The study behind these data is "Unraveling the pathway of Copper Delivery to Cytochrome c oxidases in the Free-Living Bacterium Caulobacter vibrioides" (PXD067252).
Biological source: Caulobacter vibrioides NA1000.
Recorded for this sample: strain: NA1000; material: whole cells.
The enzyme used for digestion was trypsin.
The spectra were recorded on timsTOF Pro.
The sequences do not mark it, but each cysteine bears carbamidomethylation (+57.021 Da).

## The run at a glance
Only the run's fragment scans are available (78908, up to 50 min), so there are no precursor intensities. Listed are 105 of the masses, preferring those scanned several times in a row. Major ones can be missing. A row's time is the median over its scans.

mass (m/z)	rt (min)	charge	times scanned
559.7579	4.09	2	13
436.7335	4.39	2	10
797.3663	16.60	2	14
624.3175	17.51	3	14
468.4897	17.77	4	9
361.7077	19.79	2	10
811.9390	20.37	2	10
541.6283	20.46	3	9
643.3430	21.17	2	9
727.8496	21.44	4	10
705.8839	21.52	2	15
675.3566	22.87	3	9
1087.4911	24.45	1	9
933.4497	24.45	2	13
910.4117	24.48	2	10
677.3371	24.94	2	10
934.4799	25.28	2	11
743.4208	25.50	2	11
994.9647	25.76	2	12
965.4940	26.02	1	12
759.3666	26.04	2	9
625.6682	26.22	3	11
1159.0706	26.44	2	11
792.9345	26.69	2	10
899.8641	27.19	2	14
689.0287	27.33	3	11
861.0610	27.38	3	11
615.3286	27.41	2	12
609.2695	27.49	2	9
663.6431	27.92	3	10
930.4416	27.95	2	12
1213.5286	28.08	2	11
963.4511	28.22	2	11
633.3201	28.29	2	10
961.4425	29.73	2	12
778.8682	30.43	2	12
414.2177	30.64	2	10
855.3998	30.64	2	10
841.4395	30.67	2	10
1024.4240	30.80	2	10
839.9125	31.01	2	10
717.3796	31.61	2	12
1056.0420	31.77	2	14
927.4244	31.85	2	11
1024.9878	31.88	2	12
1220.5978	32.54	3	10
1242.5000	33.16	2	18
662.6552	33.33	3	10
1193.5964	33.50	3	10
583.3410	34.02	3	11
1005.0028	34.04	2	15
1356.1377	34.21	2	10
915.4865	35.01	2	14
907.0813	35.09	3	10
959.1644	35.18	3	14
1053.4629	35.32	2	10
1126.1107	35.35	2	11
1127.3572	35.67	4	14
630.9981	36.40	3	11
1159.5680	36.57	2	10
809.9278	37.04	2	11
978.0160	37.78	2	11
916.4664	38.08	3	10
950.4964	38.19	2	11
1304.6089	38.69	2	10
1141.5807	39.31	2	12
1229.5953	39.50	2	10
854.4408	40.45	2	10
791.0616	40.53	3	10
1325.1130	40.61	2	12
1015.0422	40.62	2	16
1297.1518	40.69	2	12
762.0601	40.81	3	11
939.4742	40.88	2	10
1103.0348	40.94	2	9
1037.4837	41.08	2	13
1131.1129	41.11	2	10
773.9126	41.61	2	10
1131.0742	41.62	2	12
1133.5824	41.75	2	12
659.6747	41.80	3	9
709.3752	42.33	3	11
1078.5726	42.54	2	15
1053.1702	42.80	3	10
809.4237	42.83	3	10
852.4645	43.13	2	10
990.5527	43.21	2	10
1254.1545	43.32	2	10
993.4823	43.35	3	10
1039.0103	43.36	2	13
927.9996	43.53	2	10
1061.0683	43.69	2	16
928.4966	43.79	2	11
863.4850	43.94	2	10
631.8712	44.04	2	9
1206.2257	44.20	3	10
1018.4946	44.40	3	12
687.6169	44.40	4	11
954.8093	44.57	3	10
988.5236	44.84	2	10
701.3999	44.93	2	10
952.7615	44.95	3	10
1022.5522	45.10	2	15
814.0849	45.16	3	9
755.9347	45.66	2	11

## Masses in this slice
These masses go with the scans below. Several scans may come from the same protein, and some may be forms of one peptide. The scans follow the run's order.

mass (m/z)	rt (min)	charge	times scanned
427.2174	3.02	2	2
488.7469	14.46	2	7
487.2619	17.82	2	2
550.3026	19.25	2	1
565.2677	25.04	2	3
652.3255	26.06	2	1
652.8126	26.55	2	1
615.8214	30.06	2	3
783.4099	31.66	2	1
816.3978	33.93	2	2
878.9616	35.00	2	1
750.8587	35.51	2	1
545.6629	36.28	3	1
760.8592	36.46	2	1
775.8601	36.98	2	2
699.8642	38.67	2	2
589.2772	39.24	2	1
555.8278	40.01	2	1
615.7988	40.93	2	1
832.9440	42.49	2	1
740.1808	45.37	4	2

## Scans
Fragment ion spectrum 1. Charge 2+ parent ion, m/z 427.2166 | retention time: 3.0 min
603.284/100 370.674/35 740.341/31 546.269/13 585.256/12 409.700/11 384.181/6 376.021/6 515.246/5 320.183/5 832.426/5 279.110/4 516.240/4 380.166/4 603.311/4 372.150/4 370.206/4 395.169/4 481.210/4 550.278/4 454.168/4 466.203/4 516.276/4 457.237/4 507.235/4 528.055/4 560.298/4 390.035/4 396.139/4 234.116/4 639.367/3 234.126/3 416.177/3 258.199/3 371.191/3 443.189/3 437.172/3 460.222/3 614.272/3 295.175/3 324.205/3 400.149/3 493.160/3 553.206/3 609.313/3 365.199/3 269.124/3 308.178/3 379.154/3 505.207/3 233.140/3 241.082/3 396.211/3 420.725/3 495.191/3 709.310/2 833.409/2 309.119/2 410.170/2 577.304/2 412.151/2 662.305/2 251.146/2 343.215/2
Assignment: LHGGGQER
Match probability: 99%
Protein: Cysteine desulfurase (CCNA_01941, A0A0H3CAQ6)
Fragment matches: y6 603.284; y7++ 370.674; y7 740.341; y5 546.269; internal GGQE 372.150; b6 550.278; b4 365.199; b2-H2O 233.140; b2 251.146

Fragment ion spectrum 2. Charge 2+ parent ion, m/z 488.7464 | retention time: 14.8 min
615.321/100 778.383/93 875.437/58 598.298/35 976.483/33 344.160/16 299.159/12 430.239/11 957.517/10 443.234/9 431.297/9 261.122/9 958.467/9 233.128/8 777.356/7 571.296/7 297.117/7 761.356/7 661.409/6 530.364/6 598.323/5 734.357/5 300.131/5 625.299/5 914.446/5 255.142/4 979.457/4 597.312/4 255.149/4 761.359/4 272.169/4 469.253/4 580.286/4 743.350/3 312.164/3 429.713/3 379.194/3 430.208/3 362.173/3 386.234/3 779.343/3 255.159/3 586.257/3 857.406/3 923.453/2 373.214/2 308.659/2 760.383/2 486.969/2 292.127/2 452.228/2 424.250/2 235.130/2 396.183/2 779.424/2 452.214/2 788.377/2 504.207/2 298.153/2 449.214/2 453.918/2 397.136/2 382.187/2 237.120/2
Assignment: not identified

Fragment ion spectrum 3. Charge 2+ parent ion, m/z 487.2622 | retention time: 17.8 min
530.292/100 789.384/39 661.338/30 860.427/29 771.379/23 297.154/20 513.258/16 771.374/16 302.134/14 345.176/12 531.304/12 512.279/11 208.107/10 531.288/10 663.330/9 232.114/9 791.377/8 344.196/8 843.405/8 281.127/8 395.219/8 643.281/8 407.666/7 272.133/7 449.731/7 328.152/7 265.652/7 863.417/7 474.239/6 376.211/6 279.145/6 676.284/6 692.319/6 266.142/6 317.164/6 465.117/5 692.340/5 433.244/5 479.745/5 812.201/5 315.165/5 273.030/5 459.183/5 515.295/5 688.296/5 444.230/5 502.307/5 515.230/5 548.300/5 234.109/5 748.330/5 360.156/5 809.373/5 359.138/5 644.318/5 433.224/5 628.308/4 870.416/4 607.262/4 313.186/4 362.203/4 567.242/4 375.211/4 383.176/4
Assignment: LAQMPAQSK
Match probability: 99%
Protein: Glycosyltransferase (CCNA_01104, A0A0H3C8N1)
Fragment matches: y5 530.292; y7 789.384; y6 661.338; y8 860.427; y7-H2O 771.379; internal PAQ 297.154; y5-NH3 513.258; y3-NH3 345.176; y5-H2O 512.279; y3-H2O 344.196; y8-NH3 843.405; y5++ 265.652; y4 433.244; b4 444.230; y6-NH3 644.318; b3 313.186; y3 362.203

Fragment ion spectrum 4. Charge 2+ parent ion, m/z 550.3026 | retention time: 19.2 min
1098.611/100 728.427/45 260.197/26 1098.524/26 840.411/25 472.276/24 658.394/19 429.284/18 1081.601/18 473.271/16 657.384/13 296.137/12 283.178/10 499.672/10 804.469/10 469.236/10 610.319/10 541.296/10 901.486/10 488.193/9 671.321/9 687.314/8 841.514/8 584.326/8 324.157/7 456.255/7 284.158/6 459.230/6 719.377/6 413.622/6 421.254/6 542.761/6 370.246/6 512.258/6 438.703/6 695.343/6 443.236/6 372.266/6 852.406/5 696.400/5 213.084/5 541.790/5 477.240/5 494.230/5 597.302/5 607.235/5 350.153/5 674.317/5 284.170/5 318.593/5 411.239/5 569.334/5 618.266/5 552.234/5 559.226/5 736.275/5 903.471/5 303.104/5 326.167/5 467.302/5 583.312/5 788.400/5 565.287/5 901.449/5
Assignment: EEIAGKPDLK
Match probability: 99%
Protein: DUF3089 domain-containing protein (CCNA_01500, A0A0H3C6S2)
Fragment matches: y7 728.427; y2 260.197; b8 840.411; y4 472.276; y6 657.384; internal GKP 283.178; b6-H2O 610.319; p-H2O++ 541.296; y8 841.514; y8++ 421.254; internal IAGK 370.246; p-NH3++ 541.790

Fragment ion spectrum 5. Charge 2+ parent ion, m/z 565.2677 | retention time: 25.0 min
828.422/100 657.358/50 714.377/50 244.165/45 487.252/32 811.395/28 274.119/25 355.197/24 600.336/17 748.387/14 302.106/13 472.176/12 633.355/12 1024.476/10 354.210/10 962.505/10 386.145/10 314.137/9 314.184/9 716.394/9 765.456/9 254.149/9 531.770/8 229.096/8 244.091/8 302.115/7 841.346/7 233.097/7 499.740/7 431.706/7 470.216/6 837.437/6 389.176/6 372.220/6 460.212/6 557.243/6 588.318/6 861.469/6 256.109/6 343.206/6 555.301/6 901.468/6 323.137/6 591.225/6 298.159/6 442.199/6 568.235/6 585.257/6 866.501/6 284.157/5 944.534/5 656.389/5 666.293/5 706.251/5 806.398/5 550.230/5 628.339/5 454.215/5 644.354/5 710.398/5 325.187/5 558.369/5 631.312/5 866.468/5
Assignment: DWNGGIDQPK
Match probability: 99%
Protein: DUF3089 domain-containing protein (CCNA_01500, A0A0H3C6S2)
Fragment matches: y8 828.422; y6 657.358; y7 714.377; y2 244.165; y4 487.252; y8-NH3 811.395; a2 274.119; y3-NH3 355.197; y5 600.336; internal DQ 244.091; b2 302.115; y3 372.220

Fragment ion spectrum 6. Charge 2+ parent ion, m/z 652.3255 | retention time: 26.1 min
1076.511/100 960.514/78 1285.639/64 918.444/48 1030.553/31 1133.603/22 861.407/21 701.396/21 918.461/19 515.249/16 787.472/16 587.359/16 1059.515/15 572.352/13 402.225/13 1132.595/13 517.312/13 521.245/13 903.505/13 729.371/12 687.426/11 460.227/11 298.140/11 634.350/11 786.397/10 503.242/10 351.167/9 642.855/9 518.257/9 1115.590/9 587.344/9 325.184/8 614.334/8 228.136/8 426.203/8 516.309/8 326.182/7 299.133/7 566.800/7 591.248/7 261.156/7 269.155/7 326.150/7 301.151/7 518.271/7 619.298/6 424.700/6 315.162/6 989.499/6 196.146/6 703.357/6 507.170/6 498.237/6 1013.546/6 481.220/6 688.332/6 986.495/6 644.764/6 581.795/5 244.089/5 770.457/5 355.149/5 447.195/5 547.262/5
Assignment: QVSAGCENGLLR
Match probability: 90%
Protein: DUF3089 domain-containing protein (CCNA_01500, A0A0H3C6S2)
Fragment matches: y10 1076.511; y8 918.444; y6 701.396; y5 572.352; b3-NH3 298.140; b2 228.136; b5-NH3 426.203; b3 315.162; y9 989.499
Another precursor seems to contribute: AVTAGDTVAIAANK, 2+, precursor 651.36. Ions: y2 261.156; b6 515.249; b9 786.397; y8 787.472; y11 1030.553

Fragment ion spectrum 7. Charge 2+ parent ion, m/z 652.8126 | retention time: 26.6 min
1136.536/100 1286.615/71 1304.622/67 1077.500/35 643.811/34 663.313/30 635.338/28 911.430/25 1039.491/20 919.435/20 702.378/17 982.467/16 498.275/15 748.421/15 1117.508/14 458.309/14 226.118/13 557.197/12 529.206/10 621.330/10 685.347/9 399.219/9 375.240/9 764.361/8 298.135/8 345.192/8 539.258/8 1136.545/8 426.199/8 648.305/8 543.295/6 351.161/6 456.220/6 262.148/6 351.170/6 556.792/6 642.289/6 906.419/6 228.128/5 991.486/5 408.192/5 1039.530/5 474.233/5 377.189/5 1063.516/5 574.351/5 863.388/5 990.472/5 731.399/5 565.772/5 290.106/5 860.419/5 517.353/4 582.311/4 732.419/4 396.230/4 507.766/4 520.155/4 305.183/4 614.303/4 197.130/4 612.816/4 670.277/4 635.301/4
Against scan 6, the neutral mass is about 0.97 Da heavier. Shifted by that mass: scan 6's y6 to 702.378, y8 to 919.435, y9 to 990.472, y10 to 1077.500.
Assignment: QVSAGCEN[Deamidated]GLLR
Match probability: 75%
Protein: DUF3089 domain-containing protein (CCNA_01500, A0A0H3C6S2), if the peptide is right
Fragment matches: p 1304.622; y10 1077.500; p-H2O++ 643.811; y8 919.435; y6 702.378; y4 458.309; y6-NH3 685.347; y10++ 539.258; b5-NH3 426.199; y9 990.472

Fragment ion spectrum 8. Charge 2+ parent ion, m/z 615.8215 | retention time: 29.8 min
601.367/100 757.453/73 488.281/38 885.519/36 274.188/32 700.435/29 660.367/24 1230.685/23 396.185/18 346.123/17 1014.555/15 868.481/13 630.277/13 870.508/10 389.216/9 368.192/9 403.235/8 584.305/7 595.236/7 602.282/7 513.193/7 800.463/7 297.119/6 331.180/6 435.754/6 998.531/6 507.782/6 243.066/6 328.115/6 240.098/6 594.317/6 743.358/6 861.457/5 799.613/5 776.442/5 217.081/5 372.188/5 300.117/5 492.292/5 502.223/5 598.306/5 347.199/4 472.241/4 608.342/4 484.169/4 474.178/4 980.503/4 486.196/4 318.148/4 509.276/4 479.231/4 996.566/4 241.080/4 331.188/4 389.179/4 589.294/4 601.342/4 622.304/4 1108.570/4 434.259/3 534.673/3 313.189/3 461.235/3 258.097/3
Assignment: SEEQGVLVDVR
Match probability: 99%
Protein: Sulfur carrier protein FdhD (fdhD, A0A0H3C7T3)
Fragment matches: y5 601.367; y7 757.453; y4 488.281; y8 885.519; y2 274.188; y6 700.435; b3 346.123; y9 1014.555; y8-NH3 868.481; b6 630.277; y3 389.216; b5-H2O 513.193; y9++ 507.782; b3-H2O 328.115; b7 743.358; b2 217.081; y3-NH3 372.188; b4 474.178; y8-H2O++ 434.259

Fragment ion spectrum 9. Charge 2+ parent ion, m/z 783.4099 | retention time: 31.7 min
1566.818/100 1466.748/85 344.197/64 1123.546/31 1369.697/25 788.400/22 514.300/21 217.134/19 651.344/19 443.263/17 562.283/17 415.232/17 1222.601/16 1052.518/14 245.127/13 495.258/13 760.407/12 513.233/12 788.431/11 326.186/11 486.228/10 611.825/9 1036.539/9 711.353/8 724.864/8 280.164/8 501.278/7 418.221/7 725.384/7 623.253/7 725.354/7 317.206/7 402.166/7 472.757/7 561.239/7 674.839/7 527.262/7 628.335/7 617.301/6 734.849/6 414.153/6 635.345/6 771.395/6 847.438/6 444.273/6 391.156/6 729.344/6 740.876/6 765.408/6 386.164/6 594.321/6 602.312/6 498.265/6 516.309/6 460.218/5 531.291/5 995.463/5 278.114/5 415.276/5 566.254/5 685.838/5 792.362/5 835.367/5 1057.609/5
Assignment: VPFVATYHGVYNAK
Match probability: 99%
Protein: Glycosyltransferase (CCNA_01104, A0A0H3C8N1)
Fragment matches: y13 1466.748; b3 344.197; y10 1123.546; y12 1369.697; y7 788.400; b5 514.300; internal PF-CO 217.134; y6 651.344; b4 443.263; y10++ 562.283; internal PFVA 415.232; y11 1222.601; y9 1052.518; internal PF 245.127; y4 495.258; b7-H2O 760.407; b3-H2O 326.186; y11++ 611.825; y13-H2O++ 724.864; y13-NH3++ 725.354; b12++ 674.839; y5 594.321; internal YN 278.114

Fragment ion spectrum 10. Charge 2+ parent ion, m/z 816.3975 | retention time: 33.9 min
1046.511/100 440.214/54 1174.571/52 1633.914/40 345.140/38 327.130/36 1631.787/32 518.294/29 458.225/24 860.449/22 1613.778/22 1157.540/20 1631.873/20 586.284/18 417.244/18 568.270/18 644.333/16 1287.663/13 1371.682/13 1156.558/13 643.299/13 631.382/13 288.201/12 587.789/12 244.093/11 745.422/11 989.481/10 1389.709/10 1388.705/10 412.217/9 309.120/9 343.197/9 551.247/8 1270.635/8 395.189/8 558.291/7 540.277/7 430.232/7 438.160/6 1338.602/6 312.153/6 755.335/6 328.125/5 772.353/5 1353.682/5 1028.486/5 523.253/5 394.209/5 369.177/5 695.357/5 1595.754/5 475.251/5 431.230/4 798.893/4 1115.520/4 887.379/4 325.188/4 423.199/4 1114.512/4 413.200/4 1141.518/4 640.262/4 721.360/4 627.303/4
Assignment: DGATLQGEDNLTELR
Match probability: 99%
Protein: Methyltransferase (CCNA_01069, A0A0H3C8J9)
Fragment matches: y9 1046.511; b5-H2O 440.214; y10 1174.571; b4 345.140; b4-H2O 327.130; p 1631.787; y4 518.294; b5 458.225; y7 860.449; y10-NH3 1157.540; b6 586.284; y3 417.244; b6-H2O 568.270; y11++ 644.333; y11 1287.663; y12-NH3 1371.682; y10-H2O 1156.558; b7 643.299; y5 631.382; y2 288.201; y10++ 587.789; b3 244.093; y6 745.422; y8 989.481; y12 iso1 1389.709; y12 1388.705; internal TLQ 343.197; y11-NH3 1270.635; a6 558.291; a5 430.232; b8 772.353; b11 iso1 1115.520; b9 887.379; internal TLQ-H2O 325.188; b11 1114.512

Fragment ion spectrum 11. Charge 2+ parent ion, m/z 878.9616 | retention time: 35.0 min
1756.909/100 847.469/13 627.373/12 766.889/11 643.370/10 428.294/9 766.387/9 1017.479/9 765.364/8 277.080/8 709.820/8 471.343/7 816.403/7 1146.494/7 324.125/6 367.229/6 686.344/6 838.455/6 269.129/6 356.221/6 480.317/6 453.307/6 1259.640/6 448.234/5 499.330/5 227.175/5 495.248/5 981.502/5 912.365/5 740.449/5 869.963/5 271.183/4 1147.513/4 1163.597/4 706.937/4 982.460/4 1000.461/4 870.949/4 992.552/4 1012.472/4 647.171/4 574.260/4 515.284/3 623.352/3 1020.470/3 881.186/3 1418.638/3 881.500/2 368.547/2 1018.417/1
Assignment: IIISAIEHDAVM[Oxidation]ETAK
Match probability: 90%
Protein: Cysteine desulfurase (CCNA_01941, A0A0H3CAQ6)
Fragment matches: p 1756.909; y9 1017.479; y8-CH4SO 816.403; y10 1146.494; b5-H2O 480.317; y4 448.234; b2 227.175; b7 740.449; p-H2O++ 869.963; b9 992.552

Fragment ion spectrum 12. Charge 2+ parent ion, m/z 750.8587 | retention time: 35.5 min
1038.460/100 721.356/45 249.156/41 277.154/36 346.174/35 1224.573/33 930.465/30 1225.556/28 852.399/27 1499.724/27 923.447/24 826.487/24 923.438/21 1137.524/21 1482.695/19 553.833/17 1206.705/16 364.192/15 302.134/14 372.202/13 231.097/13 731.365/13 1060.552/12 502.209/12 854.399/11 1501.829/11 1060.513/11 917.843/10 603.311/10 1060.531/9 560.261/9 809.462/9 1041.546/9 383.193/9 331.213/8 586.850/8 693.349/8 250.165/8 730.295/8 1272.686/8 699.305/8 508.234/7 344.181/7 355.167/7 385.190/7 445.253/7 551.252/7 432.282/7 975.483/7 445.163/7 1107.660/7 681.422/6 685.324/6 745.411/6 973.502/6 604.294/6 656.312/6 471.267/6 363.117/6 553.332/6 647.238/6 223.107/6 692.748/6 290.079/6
Assignment: LYSVDAMCEATLK
Match probability: 99%
Protein: Glycosyltransferase (CCNA_01104, A0A0H3C8N1)
Fragment matches: y9 1038.460; y6 721.356; a2 249.156; b2 277.154; b3-H2O 346.174; y11 1224.573; y7 852.399; y8 923.438; y10 1137.524; b3 364.192; internal SVD 302.134; b5-H2O 560.261; b4-H2O 445.253; y4 432.282; internal AMC 363.117; internal CE 290.079

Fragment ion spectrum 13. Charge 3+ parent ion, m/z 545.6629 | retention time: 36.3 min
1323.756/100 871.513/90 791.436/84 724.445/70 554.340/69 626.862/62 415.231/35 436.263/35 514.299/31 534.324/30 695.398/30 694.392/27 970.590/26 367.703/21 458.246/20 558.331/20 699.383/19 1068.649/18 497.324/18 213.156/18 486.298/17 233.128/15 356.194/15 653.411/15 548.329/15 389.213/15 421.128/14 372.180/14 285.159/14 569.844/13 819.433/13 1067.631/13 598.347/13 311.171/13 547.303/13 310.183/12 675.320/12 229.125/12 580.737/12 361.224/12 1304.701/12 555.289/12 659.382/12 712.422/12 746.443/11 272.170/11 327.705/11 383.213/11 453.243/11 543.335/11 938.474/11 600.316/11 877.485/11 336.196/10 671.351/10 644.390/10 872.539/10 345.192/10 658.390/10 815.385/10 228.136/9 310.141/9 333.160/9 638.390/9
Assignment: VLVAGGAPVFAVGPKPR
Match probability: 99%
Protein: ABC transporter ATP-binding cassette domain protein (CCNA_03389, A0A0H3CCZ3)
Fragment matches: y14 1323.756; y8 871.513; y7 724.445; y5 554.340; y13++ 626.862; internal APVF 415.231; y8++ 436.263; internal PVFAV 514.299; y10++ 534.324; y9 970.590; y4 497.324; b2 213.156; y6 653.411; y11++ 569.844; y10 1067.631; y12++ 598.347; b9-H2O 746.443; y2 272.170; internal VAG 228.136

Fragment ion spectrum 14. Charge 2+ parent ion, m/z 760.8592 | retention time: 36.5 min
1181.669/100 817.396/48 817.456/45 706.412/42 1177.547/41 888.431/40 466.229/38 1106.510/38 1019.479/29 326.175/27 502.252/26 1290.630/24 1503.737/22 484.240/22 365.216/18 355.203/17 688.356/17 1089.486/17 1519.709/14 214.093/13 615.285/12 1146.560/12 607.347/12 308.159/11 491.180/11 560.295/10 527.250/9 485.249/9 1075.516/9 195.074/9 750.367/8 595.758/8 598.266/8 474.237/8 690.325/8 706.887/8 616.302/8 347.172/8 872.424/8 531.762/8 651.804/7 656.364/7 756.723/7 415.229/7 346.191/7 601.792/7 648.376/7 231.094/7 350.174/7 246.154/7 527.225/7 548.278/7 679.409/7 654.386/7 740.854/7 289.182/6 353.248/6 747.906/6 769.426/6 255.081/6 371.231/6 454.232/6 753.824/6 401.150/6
Assignment: ETLASMAEQAQWR
Match probability: 99%
Protein: Cysteine desulfurase (CCNA_01941, A0A0H3CAQ6)
Fragment matches: y6 817.396; y10 1177.547; y7 888.431; y9 1106.510; y8 1019.479; b3-H2O 326.175; b5 502.252; y11 1290.630; b5-H2O 484.240; y5 688.356; y9-NH3 1089.486; b6-H2O 615.285; y4 560.295; b2 231.094

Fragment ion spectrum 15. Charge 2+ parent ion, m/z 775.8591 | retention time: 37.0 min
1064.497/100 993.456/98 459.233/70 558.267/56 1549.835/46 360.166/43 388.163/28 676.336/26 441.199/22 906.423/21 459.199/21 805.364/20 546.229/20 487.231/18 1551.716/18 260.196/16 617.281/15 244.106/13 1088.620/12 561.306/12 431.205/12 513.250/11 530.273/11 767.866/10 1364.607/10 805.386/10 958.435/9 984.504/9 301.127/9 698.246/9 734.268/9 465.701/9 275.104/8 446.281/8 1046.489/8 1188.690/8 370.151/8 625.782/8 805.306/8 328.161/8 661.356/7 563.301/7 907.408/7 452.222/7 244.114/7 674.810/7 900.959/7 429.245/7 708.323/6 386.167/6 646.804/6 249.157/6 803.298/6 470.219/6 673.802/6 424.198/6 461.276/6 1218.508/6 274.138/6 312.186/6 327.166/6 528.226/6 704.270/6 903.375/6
Assignment: VSGGWASTEDDWIK
Match probability: 99%
Protein: Cysteine desulfurase (CCNA_01941, A0A0H3CAQ6)
Fragment matches: y9 1064.497; y8 993.456; a5 459.233; b6 558.267; internal SGGW 388.163; y5 676.336; y7 906.423; y6 805.364; b5 487.231; y2 260.196; y10-NH3++ 617.281; y4 561.306; a6 530.273; y12 1364.607; y3 446.281; y9-H2O 1046.489; y10++ 625.782; y3-NH3 429.245; y12-H2O++ 673.802

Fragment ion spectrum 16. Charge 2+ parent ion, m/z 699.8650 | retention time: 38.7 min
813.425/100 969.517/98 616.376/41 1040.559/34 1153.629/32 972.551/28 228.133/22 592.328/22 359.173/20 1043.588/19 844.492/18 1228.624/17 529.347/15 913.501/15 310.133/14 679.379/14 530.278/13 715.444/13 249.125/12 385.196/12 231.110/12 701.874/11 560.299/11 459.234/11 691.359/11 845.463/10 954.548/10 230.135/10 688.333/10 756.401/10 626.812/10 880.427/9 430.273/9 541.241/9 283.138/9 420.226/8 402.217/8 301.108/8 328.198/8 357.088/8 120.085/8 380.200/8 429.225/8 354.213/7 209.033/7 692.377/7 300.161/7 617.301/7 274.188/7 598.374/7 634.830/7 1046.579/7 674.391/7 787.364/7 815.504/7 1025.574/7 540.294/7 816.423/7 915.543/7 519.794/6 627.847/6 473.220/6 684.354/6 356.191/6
Assignment: GLGMAGVGYYAALR
Match probability: 99%
Protein: YjgP/YjgQ family membrane permease (CCNA_01213, A0A0H3C5Z4)
Fragment matches: y7 813.425; y9 969.517; y10 1040.559; b3 228.133; b4 359.173; y12 1228.624; p-NH3++ 691.359; y6 756.401; y4 430.273

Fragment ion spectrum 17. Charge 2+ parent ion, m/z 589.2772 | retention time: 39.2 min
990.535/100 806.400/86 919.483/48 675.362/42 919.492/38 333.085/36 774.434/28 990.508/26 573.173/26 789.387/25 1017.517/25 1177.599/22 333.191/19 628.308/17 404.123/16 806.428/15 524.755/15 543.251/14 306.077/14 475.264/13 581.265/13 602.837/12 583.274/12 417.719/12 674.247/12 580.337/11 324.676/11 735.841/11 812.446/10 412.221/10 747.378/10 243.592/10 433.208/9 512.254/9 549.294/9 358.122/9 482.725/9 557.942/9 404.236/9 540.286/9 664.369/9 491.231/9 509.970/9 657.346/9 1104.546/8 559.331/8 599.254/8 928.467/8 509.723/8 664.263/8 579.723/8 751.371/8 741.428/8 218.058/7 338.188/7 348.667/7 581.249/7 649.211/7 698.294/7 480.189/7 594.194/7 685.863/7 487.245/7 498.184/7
Assignment: CGDAWLAAWK
Match probability: 99%
Protein: Cysteine desulfurase (CCNA_01941, A0A0H3CAQ6)
Fragment matches: b3 333.085; y6 774.434; y9 1017.517; y2 333.191; b4 404.123; y4 475.264; y3 404.236; b2 218.058

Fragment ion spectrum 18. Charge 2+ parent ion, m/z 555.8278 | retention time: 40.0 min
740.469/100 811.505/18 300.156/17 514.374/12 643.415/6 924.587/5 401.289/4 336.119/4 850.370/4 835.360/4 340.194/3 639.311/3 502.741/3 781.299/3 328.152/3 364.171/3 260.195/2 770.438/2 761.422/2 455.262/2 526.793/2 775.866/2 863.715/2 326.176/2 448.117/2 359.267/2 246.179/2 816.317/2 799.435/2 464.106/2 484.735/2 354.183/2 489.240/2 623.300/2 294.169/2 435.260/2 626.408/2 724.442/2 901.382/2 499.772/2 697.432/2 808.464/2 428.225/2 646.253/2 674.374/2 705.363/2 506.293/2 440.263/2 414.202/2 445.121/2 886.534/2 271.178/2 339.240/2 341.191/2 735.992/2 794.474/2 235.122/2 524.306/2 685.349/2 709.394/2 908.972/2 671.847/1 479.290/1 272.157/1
Assignment: ADLAPEILLR
Match probability: 99%
Protein: ABC transporter ATP-binding cassette domain protein (CCNA_03389, A0A0H3CCZ3)
Fragment matches: y6 740.469; y7 811.505; b3 300.156; y4 514.374; y5 643.415; y8 924.587; y3 401.289; y2-NH3 271.178; y7-NH3 794.474

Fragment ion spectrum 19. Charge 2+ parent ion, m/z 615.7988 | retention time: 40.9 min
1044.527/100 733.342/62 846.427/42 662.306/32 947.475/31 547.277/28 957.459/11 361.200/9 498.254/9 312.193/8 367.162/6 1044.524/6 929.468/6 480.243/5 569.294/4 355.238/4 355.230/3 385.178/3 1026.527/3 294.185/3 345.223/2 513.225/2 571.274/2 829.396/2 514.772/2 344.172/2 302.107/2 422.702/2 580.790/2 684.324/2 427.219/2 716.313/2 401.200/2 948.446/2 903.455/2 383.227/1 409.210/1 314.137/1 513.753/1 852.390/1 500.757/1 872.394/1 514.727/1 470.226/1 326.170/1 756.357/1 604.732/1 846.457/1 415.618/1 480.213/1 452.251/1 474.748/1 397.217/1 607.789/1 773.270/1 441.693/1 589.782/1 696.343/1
Assignment: ADPTLADWWR
Match probability: 99%
Protein: YjgP/YjgQ family membrane permease (CCNA_01213, A0A0H3C5Z4)
Fragment matches: y8 1044.527; y5 733.342; y6 846.427; y4 662.306; y7 947.475; y3 547.277; y2 361.200; b5 498.254; internal PTL 312.193; b4-H2O 367.162; y7-H2O 929.468; b5-H2O 480.243; b6 569.294; y9-H2O++ 571.274; y6-NH3 829.396; y2-NH3 344.172; b7 684.324; internal DPTL 427.219; y5-NH3 716.313; internal PTLA 383.227; internal DPT 314.137; b8-H2O 852.390

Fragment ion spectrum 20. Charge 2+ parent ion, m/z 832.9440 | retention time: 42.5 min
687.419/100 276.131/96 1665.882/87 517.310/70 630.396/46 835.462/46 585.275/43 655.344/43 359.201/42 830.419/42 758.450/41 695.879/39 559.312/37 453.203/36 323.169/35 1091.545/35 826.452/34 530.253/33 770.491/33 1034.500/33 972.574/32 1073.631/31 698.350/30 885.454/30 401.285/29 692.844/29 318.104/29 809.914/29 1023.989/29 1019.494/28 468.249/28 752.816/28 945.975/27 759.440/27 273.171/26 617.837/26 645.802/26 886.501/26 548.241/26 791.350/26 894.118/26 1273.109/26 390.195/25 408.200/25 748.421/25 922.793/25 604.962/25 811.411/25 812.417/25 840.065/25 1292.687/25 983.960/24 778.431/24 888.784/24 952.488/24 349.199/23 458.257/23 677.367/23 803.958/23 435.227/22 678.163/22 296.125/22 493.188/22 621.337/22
Assignment: GFAVGCTTLAGLALASR
Match probability: 90%
Protein: Polysaccharide polymerase hfsC (hfsC, A0A0H3CAP9)
Fragment matches: y7 687.419; b3 276.131; y5 517.310; y6 630.396; y8 758.450; y10 972.574; y11 1073.631

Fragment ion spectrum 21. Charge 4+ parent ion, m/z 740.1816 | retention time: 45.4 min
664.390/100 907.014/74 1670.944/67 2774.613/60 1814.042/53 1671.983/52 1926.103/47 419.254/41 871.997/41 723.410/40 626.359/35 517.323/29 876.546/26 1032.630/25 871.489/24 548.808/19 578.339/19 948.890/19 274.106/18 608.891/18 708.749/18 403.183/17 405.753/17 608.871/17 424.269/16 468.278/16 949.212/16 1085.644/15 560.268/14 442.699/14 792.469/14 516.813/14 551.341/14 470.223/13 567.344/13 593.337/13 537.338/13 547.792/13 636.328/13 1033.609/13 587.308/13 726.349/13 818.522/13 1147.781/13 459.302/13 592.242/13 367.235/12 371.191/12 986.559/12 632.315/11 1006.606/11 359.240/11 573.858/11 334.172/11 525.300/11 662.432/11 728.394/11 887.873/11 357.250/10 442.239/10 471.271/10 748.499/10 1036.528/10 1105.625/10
Assignment: LADAVRPLPVLAASDVTLAHAVIPHALAR
Match probability: 99%
Protein: Sulfur carrier protein FdhD (fdhD, A0A0H3C7T3)
Fragment matches: y6 664.390; y18++ 907.014; y16 1670.944; y19 1926.103; y17++ iso1 871.997; b7 723.410; b6 626.359; y8 876.546; b10 1032.630; y17++ 871.489; y11++ 578.339; y28+++ 948.890; internal ASD 274.106; internal SDVT 403.183; b12++ 608.871; internal AVRP 424.269; y15++ 792.469; b10++ 516.813; y5 567.344; b4 371.191; y3 359.240; internal DAVR 442.239

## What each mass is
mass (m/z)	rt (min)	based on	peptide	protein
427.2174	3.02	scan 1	LHGGGQER	Cysteine desulfurase (A0A0H3CAQ6)
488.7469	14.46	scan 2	unknown	-
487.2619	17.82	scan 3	LAQMPAQSK	Glycosyltransferase (A0A0H3C8N1)
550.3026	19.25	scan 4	EEIAGKPDLK	DUF3089 domain-containing protein (A0A0H3C6S2)
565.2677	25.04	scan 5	DWNGGIDQPK	DUF3089 domain-containing protein (A0A0H3C6S2)
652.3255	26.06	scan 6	QVSAGCENGLLR	DUF3089 domain-containing protein (A0A0H3C6S2)
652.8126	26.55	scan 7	QVSAGCEN[Deamidated]GLLR (uncertain)	DUF3089 domain-containing protein (A0A0H3C6S2), if the peptide is right
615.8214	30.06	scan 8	SEEQGVLVDVR	fdhD
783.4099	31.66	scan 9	VPFVATYHGVYNAK	Glycosyltransferase (A0A0H3C8N1)
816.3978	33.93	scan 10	DGATLQGEDNLTELR	Methyltransferase (A0A0H3C8J9)
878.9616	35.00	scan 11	IIISAIEHDAVM[Oxidation]ETAK	Cysteine desulfurase (A0A0H3CAQ6)
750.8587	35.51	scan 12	LYSVDAMCEATLK	Glycosyltransferase (A0A0H3C8N1)
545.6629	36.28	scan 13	VLVAGGAPVFAVGPKPR	ABC transporter ATP-binding cassette domain protein (A0A0H3CCZ3)
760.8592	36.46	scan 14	ETLASMAEQAQWR	Cysteine desulfurase (A0A0H3CAQ6)
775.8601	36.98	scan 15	VSGGWASTEDDWIK	Cysteine desulfurase (A0A0H3CAQ6)
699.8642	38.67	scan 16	GLGMAGVGYYAALR	YjgP/YjgQ family membrane permease (A0A0H3C5Z4)
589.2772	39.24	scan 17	CGDAWLAAWK	Cysteine desulfurase (A0A0H3CAQ6)
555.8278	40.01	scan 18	ADLAPEILLR	ABC transporter ATP-binding cassette domain protein (A0A0H3CCZ3)
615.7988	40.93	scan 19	ADPTLADWWR	YjgP/YjgQ family membrane permease (A0A0H3C5Z4)
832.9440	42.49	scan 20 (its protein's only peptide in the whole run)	GFAVGCTTLAGLALASR	hfsC (rests on one peptide)
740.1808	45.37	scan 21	LADAVRPLPVLAASDVTLAHAVIPHALAR	fdhD

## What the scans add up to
- Scans 1, 11, 14, 15 and 17: 5 peptides of Cysteine desulfurase (CCNA_01941, A0A0H3CAQ6). These scans cover residues 93-108, 222-229, 253-265 and 346-369 of its 379 residues.
- Scans 3, 9 and 12: 3 peptides of Glycosyltransferase (CCNA_01104, A0A0H3C8N1). These scans cover residues 60-68, 112-125 and 366-378 of its 390 residues.
- Scans 4, 5 and 6: 3 peptides of DUF3089 domain-containing protein (CCNA_01500, A0A0H3C6S2). These scans cover residues 94-103, 192-201 and 316-327 of its 384 residues. Scan 7 may belong here too.
- Scans 8 and 21: 2 peptides of Sulfur carrier protein FdhD (fdhD, A0A0H3C7T3). These scans cover residues 78-88 and 117-145 of its 272 residues.
- Scans 13 and 18: 2 peptides of ABC transporter ATP-binding cassette domain protein (CCNA_03389, A0A0H3CCZ3). These scans cover residues 221-230 and 275-291 of its 311 residues.
- Scans 16 and 19: 2 peptides of YjgP/YjgQ family membrane permease (CCNA_01213, A0A0H3C5Z4). These scans cover residues 42-55 and 124-133 of its 353 residues.